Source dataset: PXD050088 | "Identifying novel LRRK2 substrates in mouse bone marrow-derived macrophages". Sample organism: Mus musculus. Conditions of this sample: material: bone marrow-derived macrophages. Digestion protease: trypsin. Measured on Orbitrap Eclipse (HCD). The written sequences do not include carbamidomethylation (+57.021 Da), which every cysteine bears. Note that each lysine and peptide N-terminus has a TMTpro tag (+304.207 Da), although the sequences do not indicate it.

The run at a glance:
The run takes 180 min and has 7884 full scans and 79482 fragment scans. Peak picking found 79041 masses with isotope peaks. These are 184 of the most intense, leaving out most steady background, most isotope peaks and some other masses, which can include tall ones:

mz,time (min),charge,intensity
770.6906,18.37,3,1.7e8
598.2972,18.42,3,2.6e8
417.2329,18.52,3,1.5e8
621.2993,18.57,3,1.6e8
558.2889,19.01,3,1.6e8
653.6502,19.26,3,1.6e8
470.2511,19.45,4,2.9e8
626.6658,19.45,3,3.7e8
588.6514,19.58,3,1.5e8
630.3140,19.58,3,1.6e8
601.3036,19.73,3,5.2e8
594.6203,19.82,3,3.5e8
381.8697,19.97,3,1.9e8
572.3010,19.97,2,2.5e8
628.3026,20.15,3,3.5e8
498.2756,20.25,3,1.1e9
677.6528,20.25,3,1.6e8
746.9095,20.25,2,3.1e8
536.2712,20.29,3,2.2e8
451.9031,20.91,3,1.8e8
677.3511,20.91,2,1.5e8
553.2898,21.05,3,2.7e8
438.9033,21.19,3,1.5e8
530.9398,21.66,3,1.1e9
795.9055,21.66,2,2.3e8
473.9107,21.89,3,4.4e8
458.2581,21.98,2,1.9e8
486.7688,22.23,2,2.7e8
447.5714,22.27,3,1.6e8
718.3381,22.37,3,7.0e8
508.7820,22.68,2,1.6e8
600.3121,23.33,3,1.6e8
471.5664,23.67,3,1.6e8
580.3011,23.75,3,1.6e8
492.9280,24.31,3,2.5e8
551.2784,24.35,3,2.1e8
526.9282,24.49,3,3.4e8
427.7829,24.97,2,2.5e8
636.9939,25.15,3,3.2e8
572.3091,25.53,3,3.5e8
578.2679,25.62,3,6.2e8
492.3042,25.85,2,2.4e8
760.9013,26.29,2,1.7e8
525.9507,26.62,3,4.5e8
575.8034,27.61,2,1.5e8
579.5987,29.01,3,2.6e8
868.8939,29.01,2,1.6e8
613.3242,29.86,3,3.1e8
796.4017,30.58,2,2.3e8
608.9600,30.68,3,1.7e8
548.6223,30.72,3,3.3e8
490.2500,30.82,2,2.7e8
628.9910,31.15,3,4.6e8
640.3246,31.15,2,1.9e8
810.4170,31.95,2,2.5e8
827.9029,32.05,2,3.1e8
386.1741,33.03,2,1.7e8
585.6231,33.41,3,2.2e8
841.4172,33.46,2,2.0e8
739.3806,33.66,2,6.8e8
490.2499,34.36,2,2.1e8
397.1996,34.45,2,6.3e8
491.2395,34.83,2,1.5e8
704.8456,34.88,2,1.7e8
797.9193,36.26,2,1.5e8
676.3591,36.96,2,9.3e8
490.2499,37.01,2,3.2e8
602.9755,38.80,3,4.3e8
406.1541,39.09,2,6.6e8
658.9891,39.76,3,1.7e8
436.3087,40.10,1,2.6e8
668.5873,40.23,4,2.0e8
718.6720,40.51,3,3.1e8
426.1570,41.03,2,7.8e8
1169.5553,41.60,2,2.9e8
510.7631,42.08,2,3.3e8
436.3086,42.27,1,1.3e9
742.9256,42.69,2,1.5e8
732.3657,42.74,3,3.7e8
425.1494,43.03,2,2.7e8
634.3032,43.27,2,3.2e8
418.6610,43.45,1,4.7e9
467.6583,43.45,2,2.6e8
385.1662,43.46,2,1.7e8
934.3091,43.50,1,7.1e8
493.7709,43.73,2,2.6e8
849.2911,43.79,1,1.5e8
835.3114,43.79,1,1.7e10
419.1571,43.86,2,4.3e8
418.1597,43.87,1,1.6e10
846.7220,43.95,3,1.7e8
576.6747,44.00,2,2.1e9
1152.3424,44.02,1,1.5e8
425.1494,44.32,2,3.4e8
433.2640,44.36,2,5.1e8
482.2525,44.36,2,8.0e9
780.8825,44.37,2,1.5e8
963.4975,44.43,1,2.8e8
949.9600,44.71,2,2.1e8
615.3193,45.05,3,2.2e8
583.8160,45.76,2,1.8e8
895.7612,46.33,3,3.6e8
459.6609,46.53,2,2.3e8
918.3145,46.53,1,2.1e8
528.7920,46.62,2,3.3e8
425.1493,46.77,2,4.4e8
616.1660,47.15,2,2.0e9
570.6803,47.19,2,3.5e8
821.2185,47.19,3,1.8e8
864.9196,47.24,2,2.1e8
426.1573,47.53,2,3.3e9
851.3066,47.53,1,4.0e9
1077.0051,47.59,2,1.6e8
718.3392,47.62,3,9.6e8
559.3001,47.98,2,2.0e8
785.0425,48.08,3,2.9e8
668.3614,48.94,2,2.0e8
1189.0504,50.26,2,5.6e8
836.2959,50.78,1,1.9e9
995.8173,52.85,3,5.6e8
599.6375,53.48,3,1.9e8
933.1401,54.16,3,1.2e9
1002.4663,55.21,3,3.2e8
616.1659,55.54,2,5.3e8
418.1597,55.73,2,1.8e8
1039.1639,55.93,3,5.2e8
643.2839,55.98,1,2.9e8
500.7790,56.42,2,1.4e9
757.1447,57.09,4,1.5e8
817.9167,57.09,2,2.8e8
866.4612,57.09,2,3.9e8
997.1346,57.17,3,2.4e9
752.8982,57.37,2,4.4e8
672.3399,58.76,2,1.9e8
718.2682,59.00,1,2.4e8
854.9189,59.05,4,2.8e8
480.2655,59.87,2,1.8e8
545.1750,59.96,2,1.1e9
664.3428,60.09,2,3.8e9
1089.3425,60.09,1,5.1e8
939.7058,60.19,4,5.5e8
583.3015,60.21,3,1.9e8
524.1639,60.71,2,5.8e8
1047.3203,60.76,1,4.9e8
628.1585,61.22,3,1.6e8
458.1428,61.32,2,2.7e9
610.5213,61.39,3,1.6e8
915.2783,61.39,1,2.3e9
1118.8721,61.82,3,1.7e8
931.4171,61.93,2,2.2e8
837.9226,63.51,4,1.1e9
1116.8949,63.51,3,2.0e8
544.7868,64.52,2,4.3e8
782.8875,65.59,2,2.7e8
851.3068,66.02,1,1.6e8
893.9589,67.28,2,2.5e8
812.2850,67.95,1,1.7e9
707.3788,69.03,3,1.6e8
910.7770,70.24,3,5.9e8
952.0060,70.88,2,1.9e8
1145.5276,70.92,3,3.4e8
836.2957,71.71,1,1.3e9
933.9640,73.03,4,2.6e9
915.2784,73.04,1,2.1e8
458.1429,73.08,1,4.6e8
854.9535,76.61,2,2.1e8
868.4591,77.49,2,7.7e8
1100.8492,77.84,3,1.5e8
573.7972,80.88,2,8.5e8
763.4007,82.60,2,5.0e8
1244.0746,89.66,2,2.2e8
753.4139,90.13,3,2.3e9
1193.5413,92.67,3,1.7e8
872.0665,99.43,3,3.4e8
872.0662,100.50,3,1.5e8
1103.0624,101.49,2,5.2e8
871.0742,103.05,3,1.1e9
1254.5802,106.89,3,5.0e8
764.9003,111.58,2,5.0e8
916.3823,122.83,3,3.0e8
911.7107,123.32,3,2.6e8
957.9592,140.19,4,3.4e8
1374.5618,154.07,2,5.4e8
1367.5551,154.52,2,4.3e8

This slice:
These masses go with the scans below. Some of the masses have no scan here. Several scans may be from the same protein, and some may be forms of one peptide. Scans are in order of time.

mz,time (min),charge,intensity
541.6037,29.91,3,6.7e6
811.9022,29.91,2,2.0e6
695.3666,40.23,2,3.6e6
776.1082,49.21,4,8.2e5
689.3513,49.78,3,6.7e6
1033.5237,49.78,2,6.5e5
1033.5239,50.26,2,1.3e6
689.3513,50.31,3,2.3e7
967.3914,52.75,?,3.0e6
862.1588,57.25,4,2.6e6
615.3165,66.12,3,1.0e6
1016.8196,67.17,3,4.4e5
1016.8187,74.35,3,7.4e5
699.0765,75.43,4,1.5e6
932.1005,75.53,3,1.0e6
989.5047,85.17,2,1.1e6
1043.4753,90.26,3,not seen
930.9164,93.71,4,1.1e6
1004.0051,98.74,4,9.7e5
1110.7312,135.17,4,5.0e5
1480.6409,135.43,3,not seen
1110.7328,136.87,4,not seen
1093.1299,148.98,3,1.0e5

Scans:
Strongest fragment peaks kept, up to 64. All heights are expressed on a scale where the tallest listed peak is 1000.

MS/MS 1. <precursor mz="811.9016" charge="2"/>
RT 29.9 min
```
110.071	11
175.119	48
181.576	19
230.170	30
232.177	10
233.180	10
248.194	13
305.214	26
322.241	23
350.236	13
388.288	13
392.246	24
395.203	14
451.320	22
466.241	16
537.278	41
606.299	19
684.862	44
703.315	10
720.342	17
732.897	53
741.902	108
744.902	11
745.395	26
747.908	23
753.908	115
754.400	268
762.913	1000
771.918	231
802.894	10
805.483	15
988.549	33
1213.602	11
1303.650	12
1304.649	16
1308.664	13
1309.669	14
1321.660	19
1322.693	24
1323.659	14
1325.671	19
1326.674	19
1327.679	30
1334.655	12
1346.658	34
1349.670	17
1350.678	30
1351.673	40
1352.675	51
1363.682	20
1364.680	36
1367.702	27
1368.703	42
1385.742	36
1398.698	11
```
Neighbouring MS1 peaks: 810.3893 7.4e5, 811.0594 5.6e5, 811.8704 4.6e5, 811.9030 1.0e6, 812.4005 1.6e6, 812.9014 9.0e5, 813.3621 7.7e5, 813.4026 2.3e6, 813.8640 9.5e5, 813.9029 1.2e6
Peak assignments: 175.119 = y1+ | 395.203 = y3+ | 466.241 = y4+ | 537.278 = y5+ | 392.246 = b1+ | 805.483 = b5+ | 606.299 = y6-H3PO4+ | 720.342 = y7-H3PO4+ | 988.549 = b7-H3PO4+ | 762.913 = precursor-H3PO4++ | 802.894 = precursor-H2O++ | 305.214 = intact tag
Rank 1: SSGLRNS[Phospho]AAGYR (high)
Source protein: Leucyl-cystinyl aminopeptidase (Lnpep, Q8C129)

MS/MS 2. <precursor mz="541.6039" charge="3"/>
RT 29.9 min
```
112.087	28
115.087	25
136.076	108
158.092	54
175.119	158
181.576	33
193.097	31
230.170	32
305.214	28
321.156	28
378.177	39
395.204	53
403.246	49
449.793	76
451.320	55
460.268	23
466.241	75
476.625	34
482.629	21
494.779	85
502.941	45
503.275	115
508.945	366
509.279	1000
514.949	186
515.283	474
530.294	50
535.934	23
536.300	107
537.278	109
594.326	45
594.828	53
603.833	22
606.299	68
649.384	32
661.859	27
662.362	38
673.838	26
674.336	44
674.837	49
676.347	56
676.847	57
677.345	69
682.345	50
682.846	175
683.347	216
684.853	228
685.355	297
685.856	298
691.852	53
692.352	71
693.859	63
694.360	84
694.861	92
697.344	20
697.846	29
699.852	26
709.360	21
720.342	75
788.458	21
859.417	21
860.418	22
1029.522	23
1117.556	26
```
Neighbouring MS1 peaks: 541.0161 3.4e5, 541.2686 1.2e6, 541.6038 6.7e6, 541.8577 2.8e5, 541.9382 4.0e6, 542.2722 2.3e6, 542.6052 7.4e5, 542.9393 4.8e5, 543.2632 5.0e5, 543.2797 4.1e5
The same neutral mass as scan 1, in a different charge state and at about the same time. Shared peaks include scan 1's y1+, y3+, y4+ and y5+.
Peak assignments: 175.119 = y1+ | 395.204 = y3+ | 466.241 = y4+ | 537.278 = y5+ | 536.300 = b3+ | 649.384 = b4+ | 403.246 = b5++ | 460.268 = b6++ | 158.092 = y1-NH3+ | 321.156 = y2-NH3+ | 378.177 = y3-NH3+ | 606.299 = y6-H3PO4+ | 720.342 = y7-H3PO4+ | 788.458 = b5-NH3+ | 494.779 = b7-H3PO4++ | 530.294 = b8-H3PO4++ | 594.326 = b10-H3PO4++ | 508.945 = precursor-H3PO4+++ | 535.934 = precursor-NH3+++ | 112.087 = R-NH3 immonium | 136.076 = Y immonium | 305.214 = intact tag | 594.828 = b10-H3PO4++ isotope
Rank 1: SSGLRNS[Phospho]AAGYR (high)
Source protein: Leucyl-cystinyl aminopeptidase (Lnpep, Q8C129)

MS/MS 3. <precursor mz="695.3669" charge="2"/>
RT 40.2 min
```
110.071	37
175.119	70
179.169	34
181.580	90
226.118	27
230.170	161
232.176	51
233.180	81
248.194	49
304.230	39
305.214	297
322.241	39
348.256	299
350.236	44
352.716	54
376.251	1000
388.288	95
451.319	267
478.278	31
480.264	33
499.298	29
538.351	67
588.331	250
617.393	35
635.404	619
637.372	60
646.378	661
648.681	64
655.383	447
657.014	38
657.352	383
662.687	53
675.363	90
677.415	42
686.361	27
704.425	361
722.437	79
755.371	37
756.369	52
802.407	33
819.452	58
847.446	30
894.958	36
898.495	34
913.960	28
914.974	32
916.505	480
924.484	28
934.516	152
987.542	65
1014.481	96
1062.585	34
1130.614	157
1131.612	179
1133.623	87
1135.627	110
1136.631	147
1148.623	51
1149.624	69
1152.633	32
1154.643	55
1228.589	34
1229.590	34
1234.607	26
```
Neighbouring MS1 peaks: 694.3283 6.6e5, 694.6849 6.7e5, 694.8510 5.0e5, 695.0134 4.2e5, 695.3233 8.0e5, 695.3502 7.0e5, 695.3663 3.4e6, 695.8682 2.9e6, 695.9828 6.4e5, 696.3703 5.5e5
Peak assignments: 451.319 = y1+ | 538.351 = y2+ | 635.404 = y3+ | 802.407 = y4+ | 1014.481 = y6+ | 376.251 = b1+ | 588.331 = b3+ | 617.393 = y3-H2O+ | 704.425 = y4-H3PO4+ | 352.716 = y4-H3PO4++ | 819.452 = y5-H3PO4+ | 916.505 = y6-H3PO4+ | 657.352 = b4-H3PO4+ | 348.256 = a1+ | 646.378 = precursor-H3PO4++ | 686.361 = precursor-H2O++ | 305.214 = intact tag
Rank 1: APDS[Phospho]PSK (high)
Source protein: Microcephalin (Mcph1, Q7TT79)

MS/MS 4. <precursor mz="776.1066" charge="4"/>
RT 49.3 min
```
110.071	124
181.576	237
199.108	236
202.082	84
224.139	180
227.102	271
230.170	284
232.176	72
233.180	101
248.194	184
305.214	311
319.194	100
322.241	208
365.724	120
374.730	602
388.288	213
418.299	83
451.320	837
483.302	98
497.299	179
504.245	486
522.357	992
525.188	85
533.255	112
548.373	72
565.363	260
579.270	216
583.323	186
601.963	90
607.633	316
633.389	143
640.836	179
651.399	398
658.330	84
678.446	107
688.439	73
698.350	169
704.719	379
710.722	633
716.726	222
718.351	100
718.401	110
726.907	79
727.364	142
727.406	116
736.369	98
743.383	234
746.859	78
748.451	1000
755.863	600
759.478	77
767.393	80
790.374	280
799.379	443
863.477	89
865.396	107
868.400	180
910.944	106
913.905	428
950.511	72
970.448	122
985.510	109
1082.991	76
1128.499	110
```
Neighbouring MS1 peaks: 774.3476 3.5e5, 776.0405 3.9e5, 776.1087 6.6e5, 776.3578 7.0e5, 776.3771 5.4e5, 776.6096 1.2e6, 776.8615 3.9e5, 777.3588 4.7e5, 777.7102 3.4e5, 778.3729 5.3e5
Peak assignments: 451.320 = y1+ | 522.357 = y2+ | 651.399 = y3+ | 748.451 = y4+ | 374.730 = y4++ | 863.477 = y5+ | 950.511 = y6+ | 418.299 = b1+ | 688.439 = b3+ | 759.478 = b4+ | 497.299 = b6++ | 583.323 = b8++ | 640.836 = b9++ | 698.350 = b10++ | 755.863 = b11++ | 504.245 = b11+++ | 799.379 = b12++ | 533.255 = b12+++ | 633.389 = y3-H2O+ | 365.724 = y4-H2O++ | 746.859 = b11-H2O++ | 790.374 = b12-H2O++ | 913.905 = b14-H3PO4++ | 970.448 = b15-H3PO4++ | 1128.499 = b18-H3PO4++ | 199.108 = int. PE-CO | 202.082 = int. NS | 227.102 = int. PE | 110.071 = H immonium | 305.214 = intact tag
Rank 1: LRNAPHGDDDDSCS[Phospho]INSDPEAK (medium); else LRNAPHGDDDDS[Phospho]CSINSDPEAK (very low)
Source protein: Amyloid beta precursor protein binding family B member 2 (Apbb2, Q9DBR4)

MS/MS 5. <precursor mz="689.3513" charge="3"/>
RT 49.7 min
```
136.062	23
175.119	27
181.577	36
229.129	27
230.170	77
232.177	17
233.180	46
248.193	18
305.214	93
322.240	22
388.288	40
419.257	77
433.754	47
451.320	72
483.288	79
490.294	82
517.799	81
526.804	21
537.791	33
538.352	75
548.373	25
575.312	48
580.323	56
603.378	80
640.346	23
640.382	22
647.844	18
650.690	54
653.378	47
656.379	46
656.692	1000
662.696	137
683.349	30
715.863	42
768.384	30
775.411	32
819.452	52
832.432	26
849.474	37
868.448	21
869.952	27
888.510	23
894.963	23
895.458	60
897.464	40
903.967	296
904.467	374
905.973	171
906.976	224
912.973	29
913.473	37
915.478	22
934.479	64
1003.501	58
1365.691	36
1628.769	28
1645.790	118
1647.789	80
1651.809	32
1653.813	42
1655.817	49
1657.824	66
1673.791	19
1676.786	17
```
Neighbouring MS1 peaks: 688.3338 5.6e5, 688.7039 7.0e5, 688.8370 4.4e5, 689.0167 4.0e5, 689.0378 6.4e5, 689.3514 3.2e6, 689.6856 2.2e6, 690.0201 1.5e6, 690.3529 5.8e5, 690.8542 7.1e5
Peak assignments: 451.320 = y1+ | 538.352 = y2+ | 653.378 = y3+ | 433.754 = y5++ | 483.288 = y6++ | 1647.789 = y12+ | 419.257 = b1+ | 490.294 = b2+ | 603.378 = b3+ | 819.452 = b5+ | 934.479 = b6+ | 849.474 = y5-NH3+ | 517.799 = y7-H3PO4++ | 575.312 = y8-H3PO4++ | 1365.691 = y10-H3PO4+ | 775.411 = y12-H3PO4++ | 1003.501 = b7-H3PO4+ | 715.863 = b11-H3PO4++ | 656.692 = precursor-H3PO4+++ | 683.349 = precursor-H2O+++ | 305.214 = intact tag
Rank 1: NALSEDS[Phospho]VGRDSK (high)
Source protein: C5a anaphylatoxin chemotactic receptor 1 (C5ar1, P30993)

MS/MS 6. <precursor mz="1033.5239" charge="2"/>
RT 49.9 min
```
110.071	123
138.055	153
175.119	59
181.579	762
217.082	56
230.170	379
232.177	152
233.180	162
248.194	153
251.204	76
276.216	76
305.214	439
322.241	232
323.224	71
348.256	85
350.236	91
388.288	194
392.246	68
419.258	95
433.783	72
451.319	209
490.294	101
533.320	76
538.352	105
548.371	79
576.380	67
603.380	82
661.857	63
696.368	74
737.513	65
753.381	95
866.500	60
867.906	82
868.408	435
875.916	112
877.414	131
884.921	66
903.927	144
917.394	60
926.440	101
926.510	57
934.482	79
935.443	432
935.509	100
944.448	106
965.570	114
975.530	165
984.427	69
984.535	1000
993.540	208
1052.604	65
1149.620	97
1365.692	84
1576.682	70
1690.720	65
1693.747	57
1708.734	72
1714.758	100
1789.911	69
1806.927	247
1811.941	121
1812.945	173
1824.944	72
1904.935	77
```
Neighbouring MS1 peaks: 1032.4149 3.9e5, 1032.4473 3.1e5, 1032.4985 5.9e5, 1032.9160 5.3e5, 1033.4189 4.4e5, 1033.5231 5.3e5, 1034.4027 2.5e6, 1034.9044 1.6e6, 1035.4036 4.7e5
Same neutral mass as scan 5, at another charge and at about the same time. Shared peaks include that scan's b1+, b2+, b3+, b6+, y1+ and y2+.
Peak assignments: 451.319 = y1+ | 538.352 = y2+ | 866.500 = y5+ | 965.570 = y6+ | 419.258 = b1+ | 490.294 = b2+ | 603.380 = b3+ | 934.482 = b6+ | 1149.620 = y8-H3PO4+ | 1365.692 = y10-H3PO4+ | 984.535 = precursor-H3PO4++ | 305.214 = intact tag
Rank 1: NALSEDS[Phospho]VGRDSK (low); else NALS[Phospho]EDSVGRDSK (very low)
Source protein: C5a anaphylatoxin chemotactic receptor 1 (C5ar1, P30993)

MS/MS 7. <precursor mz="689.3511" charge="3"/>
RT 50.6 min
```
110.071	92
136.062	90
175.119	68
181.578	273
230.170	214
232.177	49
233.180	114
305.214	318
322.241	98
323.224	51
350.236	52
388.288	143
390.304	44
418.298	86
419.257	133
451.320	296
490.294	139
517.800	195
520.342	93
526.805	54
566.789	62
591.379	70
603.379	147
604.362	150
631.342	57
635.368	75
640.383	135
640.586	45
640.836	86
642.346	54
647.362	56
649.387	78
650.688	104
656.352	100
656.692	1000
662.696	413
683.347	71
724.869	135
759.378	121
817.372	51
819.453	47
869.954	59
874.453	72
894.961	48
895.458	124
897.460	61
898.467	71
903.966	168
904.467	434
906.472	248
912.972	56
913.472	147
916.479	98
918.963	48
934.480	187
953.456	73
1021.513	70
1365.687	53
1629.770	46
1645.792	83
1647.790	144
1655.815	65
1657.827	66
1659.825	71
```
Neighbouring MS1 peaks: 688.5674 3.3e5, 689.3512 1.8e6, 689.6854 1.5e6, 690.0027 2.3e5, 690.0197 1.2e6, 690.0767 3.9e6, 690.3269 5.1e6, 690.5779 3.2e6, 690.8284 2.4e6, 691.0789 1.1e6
The same precursor as scan 5. A modification may sit on another residue here, which would move the fragments between the two sites. The peaks in common include that scan's b1+, b2+, b3+, b5+, b6+, y1+ and y12+.
Peak assignments: 451.320 = y1+ | 566.789 = y7++ | 1647.790 = y12+ | 419.257 = b1+ | 490.294 = b2+ | 603.379 = b3+ | 819.453 = b5+ | 934.480 = b6+ | 1021.513 = b7+ | 724.869 = b11++ | 520.342 = y2-H3PO4+ | 635.368 = y3-H3PO4+ | 517.800 = y7-H3PO4++ | 1365.687 = y10-H3PO4+ | 1629.770 = y12-H2O+ | 759.378 = b12-H3PO4++ | 656.692 = precursor-H3PO4+++ | 683.347 = precursor-H2O+++ | 305.214 = intact tag
Rank 1: NALSEDSVGRDS[Phospho]K (high)
Source protein: C5a anaphylatoxin chemotactic receptor 1 (C5ar1, P30993)

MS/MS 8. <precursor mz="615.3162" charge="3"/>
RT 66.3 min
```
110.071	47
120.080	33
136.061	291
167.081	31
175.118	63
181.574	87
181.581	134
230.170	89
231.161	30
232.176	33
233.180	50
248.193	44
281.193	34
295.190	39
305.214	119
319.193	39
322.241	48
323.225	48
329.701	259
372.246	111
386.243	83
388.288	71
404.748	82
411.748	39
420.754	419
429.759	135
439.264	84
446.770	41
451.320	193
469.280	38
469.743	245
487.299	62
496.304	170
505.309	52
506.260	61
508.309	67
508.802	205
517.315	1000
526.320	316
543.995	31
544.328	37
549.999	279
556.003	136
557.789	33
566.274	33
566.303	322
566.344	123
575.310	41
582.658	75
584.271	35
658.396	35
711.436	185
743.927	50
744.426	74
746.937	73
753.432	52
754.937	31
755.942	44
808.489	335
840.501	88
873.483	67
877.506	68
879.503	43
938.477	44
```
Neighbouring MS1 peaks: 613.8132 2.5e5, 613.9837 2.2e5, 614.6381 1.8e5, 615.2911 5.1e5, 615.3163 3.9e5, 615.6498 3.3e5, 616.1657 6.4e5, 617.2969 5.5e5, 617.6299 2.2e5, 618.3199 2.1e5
Peak assignments: 451.320 = y1+ | 711.436 = y3+ | 808.489 = y4+ | 404.748 = y4++ | 231.161 = b1++ | 295.190 = b2++ | 877.506 = y5-H3PO4+ | 658.396 = b3-H3PO4+ | 329.701 = b3-H3PO4++ | 386.243 = b4-H3PO4++ | 938.477 = b5-H3PO4+ | 469.743 = b5-H3PO4++ | 582.658 = precursor-H3PO4+++ | 305.214 = intact tag
Rank 1: RQS[Phospho]IS[Phospho]PPYK (high)
Source protein: Cyclin-dependent kinase 12 (Cdk12, Q14AX6)

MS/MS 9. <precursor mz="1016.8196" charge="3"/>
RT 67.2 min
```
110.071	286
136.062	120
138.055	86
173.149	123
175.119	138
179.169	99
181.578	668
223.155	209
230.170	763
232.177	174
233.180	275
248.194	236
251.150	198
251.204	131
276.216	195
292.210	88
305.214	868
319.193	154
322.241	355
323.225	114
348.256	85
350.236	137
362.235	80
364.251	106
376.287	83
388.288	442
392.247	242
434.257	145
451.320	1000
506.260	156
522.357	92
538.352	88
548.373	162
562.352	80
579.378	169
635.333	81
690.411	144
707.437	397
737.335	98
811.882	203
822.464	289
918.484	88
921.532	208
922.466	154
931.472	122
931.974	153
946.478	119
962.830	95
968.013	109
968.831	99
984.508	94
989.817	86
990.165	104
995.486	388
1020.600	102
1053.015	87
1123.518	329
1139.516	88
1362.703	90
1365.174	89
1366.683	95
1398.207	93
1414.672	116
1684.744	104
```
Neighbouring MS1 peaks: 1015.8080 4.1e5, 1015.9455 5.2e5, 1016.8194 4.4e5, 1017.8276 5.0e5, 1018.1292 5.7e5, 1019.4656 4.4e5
Peak assignments: 451.320 = y1+ | 579.378 = y2+ | 707.437 = y3+ | 822.464 = y4+ | 921.532 = y5+ | 1020.600 = y6+ | 1362.703 = y8+ | 931.472 = y12++ | 392.247 = b1+ | 562.352 = y2-NH3+ | 690.411 = y3-NH3+ | 922.466 = y12-H2O++ | 1123.518 = b10-CH4SO+ | 364.251 = a1+ | 995.486 = precursor-CH4SO+++ | 305.214 = intact tag | 931.974 = y12++ isotope
Rank 1: SSGSGSSM[Oxidation]ADERVDY[Phospho]VVVDQQK (low); else SS[Phospho]GSGSSM[Oxidation]ADERVDYVVVDQQK (very low); else SSGS[Phospho]GSSM[Oxidation]ADERVDYVVVDQQK (very low); else SSGSGS[Phospho]SM[Oxidation]ADERVDYVVVDQQK (very low)
Source protein: GRB2-associated-binding protein 1 (Gab1, Q9QYY0)

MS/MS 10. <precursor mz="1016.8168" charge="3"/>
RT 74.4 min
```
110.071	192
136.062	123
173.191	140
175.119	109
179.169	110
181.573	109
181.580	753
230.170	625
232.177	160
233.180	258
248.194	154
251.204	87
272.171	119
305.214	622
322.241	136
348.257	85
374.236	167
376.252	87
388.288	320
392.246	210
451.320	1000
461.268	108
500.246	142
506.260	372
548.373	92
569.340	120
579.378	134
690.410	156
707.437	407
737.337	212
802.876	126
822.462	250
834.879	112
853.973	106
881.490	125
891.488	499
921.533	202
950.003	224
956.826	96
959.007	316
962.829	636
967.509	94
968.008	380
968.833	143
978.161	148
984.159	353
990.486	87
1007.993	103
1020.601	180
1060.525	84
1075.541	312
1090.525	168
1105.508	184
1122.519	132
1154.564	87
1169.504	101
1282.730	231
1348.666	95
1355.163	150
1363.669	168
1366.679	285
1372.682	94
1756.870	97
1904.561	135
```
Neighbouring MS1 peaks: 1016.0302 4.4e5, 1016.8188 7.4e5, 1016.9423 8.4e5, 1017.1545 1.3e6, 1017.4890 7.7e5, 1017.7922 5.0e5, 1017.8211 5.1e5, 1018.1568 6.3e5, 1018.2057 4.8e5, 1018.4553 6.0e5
Peak assignments: 451.320 = y1+ | 579.378 = y2+ | 707.437 = y3+ | 822.462 = y4+ | 921.533 = y5+ | 461.268 = y5++ | 1020.601 = y6+ | 1282.730 = y8+ | 891.488 = y12++ | 392.246 = b1+ | 690.410 = y3-NH3+ | 1169.504 = b10-H3PO4+ | 834.879 = b14-H3PO4++ | 1122.519 = b19-H3PO4++ | 984.159 = precursor-H3PO4+++ | 500.246 = int. DERV | 305.214 = intact tag
Rank 1: SS[Phospho]GSGSSM[Oxidation]ADERVDYVVVDQQK (very low); else SSGS[Phospho]GSSM[Oxidation]ADERVDYVVVDQQK (very low); else SSGSGS[Phospho]SM[Oxidation]ADERVDYVVVDQQK (very low); else S[Phospho]SGSGSSM[Oxidation]ADERVDYVVVDQQK (very low)
Source protein: GRB2-associated-binding protein 1 (Gab1, Q9QYY0)

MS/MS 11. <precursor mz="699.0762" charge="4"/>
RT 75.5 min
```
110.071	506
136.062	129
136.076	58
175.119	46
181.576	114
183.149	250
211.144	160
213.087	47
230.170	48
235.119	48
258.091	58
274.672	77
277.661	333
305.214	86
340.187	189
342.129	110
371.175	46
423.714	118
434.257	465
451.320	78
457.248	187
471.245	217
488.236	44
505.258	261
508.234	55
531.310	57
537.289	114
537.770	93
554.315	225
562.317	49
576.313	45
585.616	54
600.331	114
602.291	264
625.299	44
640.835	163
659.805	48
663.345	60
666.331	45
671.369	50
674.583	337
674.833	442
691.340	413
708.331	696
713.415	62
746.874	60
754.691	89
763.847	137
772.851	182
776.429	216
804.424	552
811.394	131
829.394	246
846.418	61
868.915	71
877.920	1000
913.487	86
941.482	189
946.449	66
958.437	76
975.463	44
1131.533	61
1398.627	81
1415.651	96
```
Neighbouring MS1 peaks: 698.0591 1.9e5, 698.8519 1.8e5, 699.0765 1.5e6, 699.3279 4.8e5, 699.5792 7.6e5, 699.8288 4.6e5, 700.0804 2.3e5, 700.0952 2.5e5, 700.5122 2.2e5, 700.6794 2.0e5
Peak assignments: 175.119 = y1+ | 434.257 = b1+ | 531.310 = b2+ | 691.340 = b3+ | 804.424 = b4+ | 941.482 = b5+ | 471.245 = b5++ | 576.313 = b7++ | 640.835 = b8++ | 746.874 = b10++ | 811.394 = b11++ | 554.315 = y5-H3PO4+ | 277.661 = y5-H3PO4++ | 846.418 = y7-H3PO4+ | 423.714 = y7-H3PO4++ | 975.463 = y8-H3PO4+ | 488.236 = y8-H3PO4++ | 537.770 = y9-H3PO4++ | 602.291 = y10-H3PO4++ | 659.805 = y11-H3PO4++ | 1415.651 = y12-H3PO4+ | 708.331 = y12-H3PO4++ | 772.851 = y13-H3PO4++ | 829.394 = y14-H3PO4++ | 877.920 = y15-H3PO4++ | 946.449 = y16-H3PO4++ | 1131.533 = y19-H3PO4++ | 663.345 = a3+ | 776.429 = a4+ | 913.487 = a5+ | 674.583 = precursor-H3PO4++++ | 183.149 = int. PL-CO | 211.144 = int. PL | 213.087 = int. PD | 235.119 = int. HP | 258.091 = int. PC | 340.187 = int. PLE | 342.129 = int. EPD | 371.175 = int. PCL | 508.234 = int. PCLH | 110.071 = H immonium | 136.076 = Y immonium | 305.214 = intact tag | 674.833 = precursor-H3PO4++++ isotope
Rank 1: EPCLHPLEPDEVEYEPRGS[Phospho]R (high)
Source protein: Leucyl-cystinyl aminopeptidase (Lnpep, Q8C129)

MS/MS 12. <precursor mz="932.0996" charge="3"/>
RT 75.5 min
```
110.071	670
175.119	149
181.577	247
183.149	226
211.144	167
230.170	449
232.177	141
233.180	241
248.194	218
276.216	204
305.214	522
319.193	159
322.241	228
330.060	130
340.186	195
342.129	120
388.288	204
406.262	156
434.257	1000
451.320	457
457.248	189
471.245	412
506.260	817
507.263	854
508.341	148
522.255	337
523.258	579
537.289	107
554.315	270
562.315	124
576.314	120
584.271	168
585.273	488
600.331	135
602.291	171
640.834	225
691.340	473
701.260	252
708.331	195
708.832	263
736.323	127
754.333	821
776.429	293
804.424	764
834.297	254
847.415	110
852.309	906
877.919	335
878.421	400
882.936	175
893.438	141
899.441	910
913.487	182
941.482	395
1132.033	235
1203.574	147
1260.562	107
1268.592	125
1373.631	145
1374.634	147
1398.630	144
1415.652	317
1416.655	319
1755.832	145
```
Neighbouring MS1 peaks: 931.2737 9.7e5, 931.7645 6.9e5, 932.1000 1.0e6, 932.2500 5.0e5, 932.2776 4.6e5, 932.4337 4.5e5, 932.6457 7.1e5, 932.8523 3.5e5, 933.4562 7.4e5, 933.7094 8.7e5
Peak assignments: 175.119 = y1+ | 434.257 = b1+ | 691.340 = b3+ | 804.424 = b4+ | 941.482 = b5+ | 471.245 = b5++ | 576.314 = b7++ | 640.834 = b8++ | 554.315 = y5-H3PO4+ | 1203.574 = y10-H3PO4+ | 602.291 = y10-H3PO4++ | 1415.652 = y12-H3PO4+ | 708.331 = y12-H3PO4++ | 877.919 = y15-H3PO4++ | 406.262 = a1+ | 776.429 = a4+ | 913.487 = a5+ | 340.186 = int. PLE | 342.129 = int. EPD | 110.071 = H immonium | 305.214 = intact tag | 708.832 = y12-H3PO4++ isotope | 878.421 = y15-H3PO4++ isotope | 1416.655 = y12-H3PO4+ isotope
Rank 1: EPCLHPLEPDEVEYEPRGS[Phospho]R at M+1 (fairly high)
Source protein: Leucyl-cystinyl aminopeptidase (Lnpep, Q8C129)

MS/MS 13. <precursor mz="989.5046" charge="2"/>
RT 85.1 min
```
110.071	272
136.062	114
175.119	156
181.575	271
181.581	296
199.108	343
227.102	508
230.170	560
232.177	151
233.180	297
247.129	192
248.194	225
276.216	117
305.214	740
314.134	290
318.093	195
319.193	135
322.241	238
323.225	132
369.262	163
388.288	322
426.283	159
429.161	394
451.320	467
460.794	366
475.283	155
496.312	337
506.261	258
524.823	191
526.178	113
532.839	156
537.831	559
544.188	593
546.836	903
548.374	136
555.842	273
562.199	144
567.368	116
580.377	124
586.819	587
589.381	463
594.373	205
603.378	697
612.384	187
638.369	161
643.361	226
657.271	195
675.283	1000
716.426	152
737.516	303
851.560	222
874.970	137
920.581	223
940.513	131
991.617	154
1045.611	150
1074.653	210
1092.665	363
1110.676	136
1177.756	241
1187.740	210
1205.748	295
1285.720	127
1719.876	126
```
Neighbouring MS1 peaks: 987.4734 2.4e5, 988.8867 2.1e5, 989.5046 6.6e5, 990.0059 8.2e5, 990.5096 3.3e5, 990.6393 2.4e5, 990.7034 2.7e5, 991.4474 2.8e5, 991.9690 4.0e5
Peak assignments: 247.129 = y2+ | 675.283 = y6+ | 737.516 = b1+ | 851.560 = b2+ | 657.271 = y6-H2O+ | 920.581 = b3-H3PO4+ | 991.617 = b4-H3PO4+ | 1092.665 = b5-H3PO4+ | 1205.748 = b6-H3PO4+ | 1285.720 = b6-H2O+ | 603.378 = b6-H3PO4++ | 643.361 = b6-H2O++ | 716.426 = b8-H3PO4++ | 874.970 = b11-H3PO4++ | 940.513 = precursor-H3PO4++ | 314.134 = int. PES | 318.093 = int. SDD | 429.161 = int. PESD | 544.188 = int. PESDD | 305.214 = intact tag
Rank 1: KNS[Phospho]ATIPESDDL (high)
Source protein: Histidine ammonia-lyase (Hal, P35492)

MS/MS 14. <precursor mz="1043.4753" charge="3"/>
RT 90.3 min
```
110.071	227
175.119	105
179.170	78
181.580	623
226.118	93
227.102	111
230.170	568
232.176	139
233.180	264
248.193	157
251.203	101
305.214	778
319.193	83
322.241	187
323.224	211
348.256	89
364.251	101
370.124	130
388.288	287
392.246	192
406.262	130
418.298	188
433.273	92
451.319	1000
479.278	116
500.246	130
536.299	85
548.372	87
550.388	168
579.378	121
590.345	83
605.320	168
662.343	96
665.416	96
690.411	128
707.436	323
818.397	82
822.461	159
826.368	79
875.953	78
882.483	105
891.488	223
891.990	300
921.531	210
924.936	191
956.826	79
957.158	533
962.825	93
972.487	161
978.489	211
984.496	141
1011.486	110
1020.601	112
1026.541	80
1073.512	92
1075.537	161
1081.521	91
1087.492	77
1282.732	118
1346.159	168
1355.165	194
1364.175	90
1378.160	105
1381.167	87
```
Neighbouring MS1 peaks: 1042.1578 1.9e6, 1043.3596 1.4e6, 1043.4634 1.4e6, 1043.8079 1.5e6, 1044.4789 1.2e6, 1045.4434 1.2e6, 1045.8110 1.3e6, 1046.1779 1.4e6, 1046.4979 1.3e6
Peak assignments: 451.319 = y1+ | 579.378 = y2+ | 707.436 = y3+ | 822.461 = y4+ | 921.531 = y5+ | 1020.601 = y6+ | 1282.732 = y8+ | 891.488 = y12++ | 392.246 = b1+ | 479.278 = b2+ | 536.299 = b3+ | 690.411 = y3-NH3+ | 882.483 = y12-H2O++ | 605.320 = b4-H3PO4+ | 662.343 = b5-H3PO4+ | 364.251 = a1+ | 500.246 = int. DERV | 305.214 = intact tag | 891.990 = y12++ isotope
Rank 1: SSGS[Phospho]GSS[Phospho]M[Oxidation]ADERVDYVVVDQQK (low); else SSGS[Phospho]GS[Phospho]SM[Oxidation]ADERVDYVVVDQQK (low); else SSGSGS[Phospho]S[Phospho]M[Oxidation]ADERVDYVVVDQQK (very low)
Source protein: GRB2-associated-binding protein 1 (Gab1, Q9QYY0)

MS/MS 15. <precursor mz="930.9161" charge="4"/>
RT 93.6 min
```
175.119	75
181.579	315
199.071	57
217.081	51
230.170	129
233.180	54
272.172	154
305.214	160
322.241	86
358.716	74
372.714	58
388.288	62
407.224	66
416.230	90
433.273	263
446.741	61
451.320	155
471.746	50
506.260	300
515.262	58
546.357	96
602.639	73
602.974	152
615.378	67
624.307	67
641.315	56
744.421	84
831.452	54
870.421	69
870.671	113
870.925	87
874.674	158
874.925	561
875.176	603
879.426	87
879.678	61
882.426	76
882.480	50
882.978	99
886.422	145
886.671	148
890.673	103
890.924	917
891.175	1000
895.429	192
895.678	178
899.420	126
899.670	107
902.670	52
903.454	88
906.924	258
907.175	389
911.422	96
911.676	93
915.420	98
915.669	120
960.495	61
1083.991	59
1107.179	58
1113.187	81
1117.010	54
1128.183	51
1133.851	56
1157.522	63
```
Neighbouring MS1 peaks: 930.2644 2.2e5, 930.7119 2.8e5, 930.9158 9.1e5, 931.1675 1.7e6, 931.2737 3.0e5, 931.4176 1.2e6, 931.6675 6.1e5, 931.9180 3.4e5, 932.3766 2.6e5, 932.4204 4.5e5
Peak assignments: 175.119 = y1+ | 272.172 = y2+ | 870.925 = y14++ | 433.273 = b1+ | 546.357 = b2+ | 615.378 = b3-H3PO4+ | 744.421 = b4-H3PO4+ | 831.452 = b5-H3PO4+ | 911.422 = b5-H2O+ | 960.495 = b6-H3PO4+ | 305.214 = intact tag
Rank 1: QLS[Phospho]ESESSLEM[Oxidation]DDERYFNEM[Oxidation]SAQGLRPR (fairly high)
Source protein: Coiled-coil domain-containing protein 6 (Ccdc6, D3YZP9)

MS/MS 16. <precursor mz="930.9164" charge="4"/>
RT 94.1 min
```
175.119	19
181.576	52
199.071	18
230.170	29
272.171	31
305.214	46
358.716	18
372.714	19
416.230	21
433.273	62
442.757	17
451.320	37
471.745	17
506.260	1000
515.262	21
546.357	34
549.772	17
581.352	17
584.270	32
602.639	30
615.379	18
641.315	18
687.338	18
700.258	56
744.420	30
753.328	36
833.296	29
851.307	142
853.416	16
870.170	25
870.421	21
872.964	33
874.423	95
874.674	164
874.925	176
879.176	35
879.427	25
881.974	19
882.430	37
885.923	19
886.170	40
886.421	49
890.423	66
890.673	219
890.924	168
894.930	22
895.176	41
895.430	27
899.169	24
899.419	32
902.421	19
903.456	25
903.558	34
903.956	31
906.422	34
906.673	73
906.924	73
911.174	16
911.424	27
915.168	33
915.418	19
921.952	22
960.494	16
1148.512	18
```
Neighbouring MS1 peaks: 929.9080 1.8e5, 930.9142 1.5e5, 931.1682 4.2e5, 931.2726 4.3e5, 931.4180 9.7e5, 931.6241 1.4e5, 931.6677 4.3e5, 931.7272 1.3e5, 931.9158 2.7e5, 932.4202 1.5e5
Same precursor as scan 15 and at about the same time. Shared peaks include scan 15's b1+, b2+, y1+ and y2+.
Peak assignments: 175.119 = y1+ | 272.171 = y2+ | 442.757 = y8++ | 433.273 = b1+ | 546.357 = b2+ | 581.352 = y5-NH3+ | 615.379 = b3-H3PO4+ | 744.420 = b4-H3PO4+ | 911.424 = b5-H2O+ | 960.494 = b6-H3PO4+ | 906.422 = precursor-H3PO4++++ | 305.214 = intact tag | 906.673 = precursor-H3PO4++++ isotope | 906.924 = precursor-H3PO4++++ 2nd isotope
Rank 1: QLS[Phospho]ESESSLEM[Oxidation]DDERYFNEM[Oxidation]SAQGLRPR (fairly high)
Source protein: Coiled-coil domain-containing protein 6 (Ccdc6, D3YZP9)

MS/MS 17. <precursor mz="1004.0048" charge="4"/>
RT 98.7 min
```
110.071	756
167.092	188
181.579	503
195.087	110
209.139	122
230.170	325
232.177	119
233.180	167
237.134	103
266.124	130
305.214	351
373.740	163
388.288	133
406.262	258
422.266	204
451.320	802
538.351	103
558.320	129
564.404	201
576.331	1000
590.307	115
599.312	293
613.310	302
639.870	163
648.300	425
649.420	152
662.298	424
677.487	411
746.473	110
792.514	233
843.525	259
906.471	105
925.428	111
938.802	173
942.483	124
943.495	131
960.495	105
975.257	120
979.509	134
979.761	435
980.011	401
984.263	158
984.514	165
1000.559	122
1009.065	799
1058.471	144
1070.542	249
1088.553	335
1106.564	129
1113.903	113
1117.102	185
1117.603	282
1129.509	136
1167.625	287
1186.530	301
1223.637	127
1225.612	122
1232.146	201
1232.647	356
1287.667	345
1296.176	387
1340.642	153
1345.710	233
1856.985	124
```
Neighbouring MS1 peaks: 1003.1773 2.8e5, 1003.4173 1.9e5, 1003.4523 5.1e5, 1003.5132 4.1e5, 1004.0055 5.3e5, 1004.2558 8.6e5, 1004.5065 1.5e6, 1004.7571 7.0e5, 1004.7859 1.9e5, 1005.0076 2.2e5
Peak assignments: 451.320 = y1+ | 564.404 = y2+ | 677.487 = y3+ | 792.514 = y4+ | 639.870 = y8++ | 1009.065 = y15++ | 1117.102 = y17++ | 1167.625 = y18++ | 1232.146 = y19++ | 1296.176 = y20++ | 1345.710 = y21++ | 1113.903 = y28+++ | 406.262 = b1+ | 1058.471 = b7+ | 1129.509 = b8+ | 1186.530 = b9+ | 662.298 = b10++ | 1000.559 = y15-NH3++ | 1223.637 = y19-NH3++ | 1287.667 = y20-NH3++ | 576.331 = b3-H3PO4+ | 925.428 = b6-H2O+ | 960.495 = b7-H3PO4+ | 1088.553 = b9-H3PO4+ | 1225.612 = b10-H3PO4+ | 613.310 = b10-H3PO4++ | 979.509 = precursor-H3PO4++++ | 167.092 = int. GH-CO | 195.087 = int. GH | 209.139 = int. HV-CO | 237.134 = int. HV | 266.124 = int. AGH | 110.071 = H immonium | 305.214 = intact tag | 979.761 = precursor-H3PO4++++ isotope | 980.011 = precursor-H3PO4++++ 2nd isotope | 1117.603 = y17++ isotope | 1232.647 = y19++ isotope
Rank 1: TTS[Phospho]PATDAGHVQETSEPSLQALESRQDDILK (fairly high); else TT[Phospho]SPATDAGHVQETSEPSLQALESRQDDILK (very low)
Source protein: Aminoacyl tRNA synthase complex-interacting multifunctional protein 2 (Aimp2, Q8R010)

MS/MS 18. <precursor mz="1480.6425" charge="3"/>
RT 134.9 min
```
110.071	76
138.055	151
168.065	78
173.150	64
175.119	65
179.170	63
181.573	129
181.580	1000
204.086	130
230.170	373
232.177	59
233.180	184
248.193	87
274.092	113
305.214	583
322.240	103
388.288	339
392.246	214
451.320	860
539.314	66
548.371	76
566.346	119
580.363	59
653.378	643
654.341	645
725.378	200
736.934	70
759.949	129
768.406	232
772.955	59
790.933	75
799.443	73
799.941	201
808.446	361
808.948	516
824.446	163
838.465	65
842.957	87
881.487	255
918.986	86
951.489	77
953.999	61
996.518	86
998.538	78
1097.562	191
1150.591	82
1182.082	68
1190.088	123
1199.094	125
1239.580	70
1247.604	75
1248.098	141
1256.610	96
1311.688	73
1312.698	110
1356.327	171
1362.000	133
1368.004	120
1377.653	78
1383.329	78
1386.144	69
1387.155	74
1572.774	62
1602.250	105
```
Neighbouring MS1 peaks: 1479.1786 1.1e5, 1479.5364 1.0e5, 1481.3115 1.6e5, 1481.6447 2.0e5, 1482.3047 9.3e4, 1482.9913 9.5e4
Peak assignments: 451.320 = y1+ | 566.346 = y2+ | 653.378 = y3+ | 768.406 = y4+ | 881.487 = y5+ | 996.518 = y6+ | 1097.562 = y7+ | 1311.688 = y9+ | 392.246 = b1+ | 539.314 = b2+ | 654.341 = b3+ | 725.378 = b4+ | 824.446 = b5+ | 808.446 = b12++ | 799.443 = b12-H2O++ | 799.941 = b12-NH3++ | 842.957 = b13-H3PO4++ | 305.214 = intact tag | 808.948 = b12++ isotope | 1312.698 = y9+ isotope
Rank 1: SFDAVGPRPRLDS[Phospho]M[Oxidation]S[Phospho]S[Phospho]VEEDDYDTLTDIDSDK (very low); else SFDAVGPRPRLDS[Phospho]M[Oxidation]S[Phospho]SVEEDDY[Phospho]DTLTDIDSDK (very low); else SFDAVGPRPRLDS[Phospho]M[Oxidation]SS[Phospho]VEEDDY[Phospho]DTLTDIDSDK (very low); else SFDAVGPRPRLDS[Phospho]M[Oxidation]SSVEEDDY[Phospho]DT[Phospho]LTDIDSDK (very low)
Source protein: SID1 transmembrane family, member 2 (Sidt2, E0CXC7), if the peptide is right

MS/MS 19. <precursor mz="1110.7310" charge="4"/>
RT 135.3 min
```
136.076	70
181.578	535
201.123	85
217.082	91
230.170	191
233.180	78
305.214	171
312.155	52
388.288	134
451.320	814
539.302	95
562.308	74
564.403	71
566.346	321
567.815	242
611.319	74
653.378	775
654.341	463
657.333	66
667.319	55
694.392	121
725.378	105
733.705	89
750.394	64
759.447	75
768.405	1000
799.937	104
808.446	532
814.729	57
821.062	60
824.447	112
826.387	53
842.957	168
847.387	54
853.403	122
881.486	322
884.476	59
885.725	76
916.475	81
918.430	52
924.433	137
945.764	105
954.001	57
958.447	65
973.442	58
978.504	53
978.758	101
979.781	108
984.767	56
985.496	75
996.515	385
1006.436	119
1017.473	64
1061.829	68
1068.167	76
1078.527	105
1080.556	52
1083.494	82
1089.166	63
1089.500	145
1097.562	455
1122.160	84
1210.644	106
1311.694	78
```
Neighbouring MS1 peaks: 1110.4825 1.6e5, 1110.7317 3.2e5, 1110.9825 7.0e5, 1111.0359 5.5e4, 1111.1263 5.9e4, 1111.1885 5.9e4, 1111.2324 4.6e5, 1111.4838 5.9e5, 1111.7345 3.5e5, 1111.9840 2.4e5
Peak assignments: 451.320 = y1+ | 566.346 = y2+ | 653.378 = y3+ | 768.405 = y4+ | 996.515 = y6+ | 1097.562 = y7+ | 1210.644 = y8+ | 1311.694 = y9+ | 654.341 = b3+ | 725.378 = b4+ | 824.447 = b5+ | 567.815 = b8++ | 694.392 = b10++ | 808.446 = b12++ | 539.302 = b12+++ | 750.394 = y4-H2O+ | 799.937 = b12-NH3++ | 842.957 = b13-H3PO4++ | 916.475 = b14-H3PO4++ | 217.082 = int. DT | 136.076 = Y immonium | 305.214 = intact tag
Rank 1: SFDAVGPRPRLDS[Phospho]M[Oxidation]S[Phospho]S[Phospho]VEEDDYDTLTDIDSDK (low); else SFDAVGPRPRLDS[Phospho]M[Oxidation]SS[Phospho]VEEDDY[Phospho]DTLTDIDSDK (very low); else SFDAVGPRPRLDS[Phospho]M[Oxidation]S[Phospho]SVEEDDY[Phospho]DTLTDIDSDK (very low)
Source protein: SID1 transmembrane family, member 2 (Sidt2, E0CXC7)

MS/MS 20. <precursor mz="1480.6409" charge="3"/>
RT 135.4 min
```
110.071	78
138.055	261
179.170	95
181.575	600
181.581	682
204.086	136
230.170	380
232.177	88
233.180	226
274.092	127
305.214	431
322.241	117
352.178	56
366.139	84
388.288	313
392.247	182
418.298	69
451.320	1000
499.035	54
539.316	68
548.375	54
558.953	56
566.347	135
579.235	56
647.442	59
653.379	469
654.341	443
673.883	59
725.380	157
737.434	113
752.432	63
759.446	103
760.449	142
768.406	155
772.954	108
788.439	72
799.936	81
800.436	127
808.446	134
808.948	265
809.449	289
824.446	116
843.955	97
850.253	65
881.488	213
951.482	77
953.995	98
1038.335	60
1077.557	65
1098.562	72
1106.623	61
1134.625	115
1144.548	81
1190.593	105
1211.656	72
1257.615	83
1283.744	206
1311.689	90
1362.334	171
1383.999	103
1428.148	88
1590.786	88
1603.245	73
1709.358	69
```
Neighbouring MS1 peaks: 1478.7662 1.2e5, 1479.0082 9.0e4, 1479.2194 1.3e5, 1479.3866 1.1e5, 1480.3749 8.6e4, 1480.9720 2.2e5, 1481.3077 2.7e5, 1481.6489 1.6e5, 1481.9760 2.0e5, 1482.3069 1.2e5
Peak assignments: 451.320 = y1+ | 566.347 = y2+ | 653.379 = y3+ | 768.406 = y4+ | 881.488 = y5+ | 1311.689 = y9+ | 392.247 = b1+ | 539.316 = b2+ | 654.341 = b3+ | 725.380 = b4+ | 824.446 = b5+ | 1134.625 = b8+ | 808.446 = b12++ | 799.936 = b12-NH3++ | 1106.623 = a8+ | 305.214 = intact tag | 800.436 = b12-NH3++ isotope
Rank 1: SFDAVGPRPRLDS[Phospho]M[Oxidation]S[Phospho]S[Phospho]VEEDDYDTLTDIDSDK (very low); else SFDAVGPRPRLDSM[Oxidation]S[Phospho]S[Phospho]VEEDDY[Phospho]DTLTDIDSDK (very low); else SFDAVGPRPRLDS[Phospho]M[Oxidation]S[Phospho]SVEEDDY[Phospho]DTLTDIDSDK (very low); else SFDAVGPRPRLDS[Phospho]M[Oxidation]SS[Phospho]VEEDDY[Phospho]DTLTDIDSDK (very low)
Source protein: SID1 transmembrane family, member 2 (Sidt2, E0CXC7), if the peptide is right

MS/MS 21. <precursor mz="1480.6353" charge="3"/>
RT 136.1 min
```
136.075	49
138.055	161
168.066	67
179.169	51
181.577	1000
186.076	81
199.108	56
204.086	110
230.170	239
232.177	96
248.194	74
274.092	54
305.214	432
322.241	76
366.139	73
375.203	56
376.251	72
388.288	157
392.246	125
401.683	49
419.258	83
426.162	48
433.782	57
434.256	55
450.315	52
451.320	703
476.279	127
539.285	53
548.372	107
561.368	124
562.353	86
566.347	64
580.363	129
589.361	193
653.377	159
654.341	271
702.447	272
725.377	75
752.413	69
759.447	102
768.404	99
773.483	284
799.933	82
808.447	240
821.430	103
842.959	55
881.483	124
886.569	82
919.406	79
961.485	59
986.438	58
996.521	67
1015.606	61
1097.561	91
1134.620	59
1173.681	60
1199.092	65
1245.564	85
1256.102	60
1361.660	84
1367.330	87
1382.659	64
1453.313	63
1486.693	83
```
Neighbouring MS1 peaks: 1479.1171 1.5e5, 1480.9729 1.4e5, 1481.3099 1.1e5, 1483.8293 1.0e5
Peak assignments: 451.320 = y1+ | 566.347 = y2+ | 653.377 = y3+ | 768.404 = y4+ | 996.521 = y6+ | 1097.561 = y7+ | 392.246 = b1+ | 654.341 = b3+ | 725.377 = b4+ | 1134.620 = b8+ | 808.447 = b12++ | 799.933 = b12-NH3++ | 842.959 = b13-H3PO4++ | 136.075 = Y immonium | 305.214 = intact tag
Rank 1: SFDAVGPRPRLDS[Phospho]M[Oxidation]S[Phospho]S[Phospho]VEEDDYDTLTDIDSDK (very low); else SFDAVGPRPRLDS[Phospho]M[Oxidation]S[Phospho]SVEEDDY[Phospho]DTLTDIDSDK (very low); else SFDAVGPRPRLDS[Phospho]M[Oxidation]SS[Phospho]VEEDDY[Phospho]DTLTDIDSDK (very low); else SFDAVGPRPRLDS[Phospho]M[Oxidation]S[Phospho]SVEEDDYDT[Phospho]LTDIDSDK (very low)
Source protein: SID1 transmembrane family, member 2 (Sidt2, E0CXC7), if the peptide is right

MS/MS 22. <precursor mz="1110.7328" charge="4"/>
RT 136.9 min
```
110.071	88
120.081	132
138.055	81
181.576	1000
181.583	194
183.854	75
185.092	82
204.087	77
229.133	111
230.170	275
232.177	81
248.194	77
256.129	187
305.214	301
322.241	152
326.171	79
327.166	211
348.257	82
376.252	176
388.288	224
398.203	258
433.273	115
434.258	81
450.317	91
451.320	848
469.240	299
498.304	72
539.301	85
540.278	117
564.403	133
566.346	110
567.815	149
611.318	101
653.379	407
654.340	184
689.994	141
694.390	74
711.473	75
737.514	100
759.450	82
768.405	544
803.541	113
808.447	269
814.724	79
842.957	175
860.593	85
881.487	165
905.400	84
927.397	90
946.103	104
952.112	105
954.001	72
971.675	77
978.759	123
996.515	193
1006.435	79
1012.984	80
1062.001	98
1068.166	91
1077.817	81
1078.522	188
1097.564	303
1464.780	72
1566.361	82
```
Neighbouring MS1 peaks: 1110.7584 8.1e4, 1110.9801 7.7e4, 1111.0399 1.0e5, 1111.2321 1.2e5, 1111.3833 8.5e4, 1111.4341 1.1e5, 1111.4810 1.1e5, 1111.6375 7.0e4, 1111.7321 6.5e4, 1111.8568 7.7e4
Peak assignments: 451.320 = y1+ | 566.346 = y2+ | 653.379 = y3+ | 768.405 = y4+ | 881.487 = y5+ | 996.515 = y6+ | 1097.564 = y7+ | 654.340 = b3+ | 567.815 = b8++ | 694.390 = b10++ | 808.447 = b12++ | 539.301 = b12+++ | 540.278 = y7-H2O++ | 842.957 = b13-H3PO4++ | 120.081 = F immonium | 305.214 = intact tag
Rank 1: SFDAVGPRPRLDS[Phospho]M[Oxidation]S[Phospho]S[Phospho]VEEDDYDTLTDIDSDK (very low); else SFDAVGPRPRLDS[Phospho]M[Oxidation]S[Phospho]SVEEDDY[Phospho]DTLTDIDSDK (very low); else SFDAVGPRPRLDS[Phospho]M[Oxidation]SS[Phospho]VEEDDY[Phospho]DTLTDIDSDK (very low); else SFDAVGPRPRLDS[Phospho]M[Oxidation]S[Phospho]SVEEDDYDT[Phospho]LTDIDSDK (very low)
Source protein: SID1 transmembrane family, member 2 (Sidt2, E0CXC7), if the peptide is right

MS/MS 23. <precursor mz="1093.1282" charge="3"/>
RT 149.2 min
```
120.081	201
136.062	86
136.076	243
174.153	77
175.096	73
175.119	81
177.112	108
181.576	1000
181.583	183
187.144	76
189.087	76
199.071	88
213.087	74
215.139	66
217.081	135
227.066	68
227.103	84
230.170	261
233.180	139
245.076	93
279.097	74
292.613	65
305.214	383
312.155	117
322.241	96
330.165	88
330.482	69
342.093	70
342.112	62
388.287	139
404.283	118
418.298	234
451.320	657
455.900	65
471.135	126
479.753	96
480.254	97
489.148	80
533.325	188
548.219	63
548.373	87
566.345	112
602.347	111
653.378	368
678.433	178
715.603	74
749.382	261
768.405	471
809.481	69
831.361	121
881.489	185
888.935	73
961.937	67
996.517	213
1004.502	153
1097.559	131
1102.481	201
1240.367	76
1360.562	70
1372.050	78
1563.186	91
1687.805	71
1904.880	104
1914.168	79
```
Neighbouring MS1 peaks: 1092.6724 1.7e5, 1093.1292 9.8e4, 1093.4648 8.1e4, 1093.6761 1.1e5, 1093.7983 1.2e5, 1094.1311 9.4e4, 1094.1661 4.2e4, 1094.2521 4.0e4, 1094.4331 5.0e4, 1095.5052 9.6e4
Peak assignments: 451.320 = y1+ | 566.345 = y2+ | 653.378 = y3+ | 768.405 = y4+ | 881.489 = y5+ | 996.517 = y6+ | 1097.559 = y7+ | 418.298 = b1+ | 533.325 = b2+ | 602.347 = b3-H3PO4+ | 749.382 = b4-H3PO4+ | 1102.481 = b7-H3PO4+ | 1360.562 = b9-H3PO4+ | 312.155 = int. DTL-H2O | 330.165 = int. DTL | 489.148 = int. EEDD | 136.076 = Y immonium | 305.214 = intact tag
Rank 1: LDS[Phospho]M[Oxidation]SS[Phospho]VEEDDYDTLTDIDSDK (low); else LDS[Phospho]M[Oxidation]S[Phospho]SVEEDDYDTLTDIDSDK (very low); else LDSM[Oxidation]S[Phospho]S[Phospho]VEEDDYDTLTDIDSDK (very low)
Source protein: SID1 transmembrane family, member 2 (Sidt2, E0CXC7)

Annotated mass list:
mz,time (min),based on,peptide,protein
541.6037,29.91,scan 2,SSGLRNS[Phospho]AAGYR,Lnpep
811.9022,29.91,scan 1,SSGLRNS[Phospho]AAGYR,Lnpep
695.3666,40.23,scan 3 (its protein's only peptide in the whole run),APDS[Phospho]PSK,Mcph1 (rests on one peptide)
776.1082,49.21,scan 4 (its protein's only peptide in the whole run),LRNAPHGDDDDSCS[Phospho]INSDPEAK (site uncertain),Apbb2 (rests on one peptide)
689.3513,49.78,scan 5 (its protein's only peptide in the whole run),NALSEDS[Phospho]VGRDSK,C5ar1 (rests on one peptide)
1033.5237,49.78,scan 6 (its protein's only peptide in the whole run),NALSEDS[Phospho]VGRDSK (site uncertain),C5ar1 (rests on one peptide)
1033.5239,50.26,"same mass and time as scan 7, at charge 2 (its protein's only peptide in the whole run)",NALSEDSVGRDS[Phospho]K,C5ar1 (rests on one peptide)
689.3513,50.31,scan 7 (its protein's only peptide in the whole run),NALSEDSVGRDS[Phospho]K,C5ar1 (rests on one peptide)
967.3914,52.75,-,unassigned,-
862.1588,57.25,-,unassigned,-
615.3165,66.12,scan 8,RQS[Phospho]IS[Phospho]PPYK,Cdk12
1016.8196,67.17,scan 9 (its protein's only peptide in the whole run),SSGSGSSM[Oxidation]ADERVDY[Phospho]VVVDQQK (site uncertain),Gab1 (rests on one peptide)
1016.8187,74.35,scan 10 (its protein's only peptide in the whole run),SS[Phospho]GSGSSM[Oxidation]ADERVDYVVVDQQK (site uncertain),Gab1 (rests on one peptide)
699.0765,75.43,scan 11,EPCLHPLEPDEVEYEPRGS[Phospho]R,Lnpep
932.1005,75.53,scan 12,EPCLHPLEPDEVEYEPRGS[Phospho]R at M+1,Lnpep
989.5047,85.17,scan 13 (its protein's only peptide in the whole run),KNS[Phospho]ATIPESDDL,Hal (rests on one peptide)
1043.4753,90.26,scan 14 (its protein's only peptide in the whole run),SSGS[Phospho]GSS[Phospho]M[Oxidation]ADERVDYVVVDQQK (site uncertain),Gab1 (rests on one peptide)
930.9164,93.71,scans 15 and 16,QLS[Phospho]ESESSLEM[Oxidation]DDERYFNEM[Oxidation]SAQGLRPR,Ccdc6
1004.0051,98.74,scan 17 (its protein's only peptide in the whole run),TTS[Phospho]PATDAGHVQETSEPSLQALESRQDDILK (site uncertain),Aimp2 (rests on one peptide)
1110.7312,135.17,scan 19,SFDAVGPRPRLDS[Phospho]M[Oxidation]S[Phospho]S[Phospho]VEEDDYDTLTDIDSDK (site uncertain),Sidt2
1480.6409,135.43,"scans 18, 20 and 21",SFDAVGPRPRLDS[Phospho]M[Oxidation]S[Phospho]S[Phospho]VEEDDYDTLTDIDSDK (only a guess),"Sidt2, if the peptide is right"
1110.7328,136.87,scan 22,SFDAVGPRPRLDS[Phospho]M[Oxidation]S[Phospho]S[Phospho]VEEDDYDTLTDIDSDK (only a guess),"Sidt2, if the peptide is right"
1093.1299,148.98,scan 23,LDS[Phospho]M[Oxidation]SS[Phospho]VEEDDYDTLTDIDSDK (site uncertain),Sidt2

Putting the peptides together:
- Scans 1, 2, 11 and 12: 2 peptides of Leucyl-cystinyl aminopeptidase (Lnpep, Q8C129). These scans cover residues 33-52 and 85-96 of its 1025 residues.
- Scans 19 and 23: 2 peptides of SID1 transmembrane family, member 2 (Sidt2, E0CXC7). These scans cover residues 433-464 of its 493 residues. Scans 18, 20, 21 and 22 may belong here too.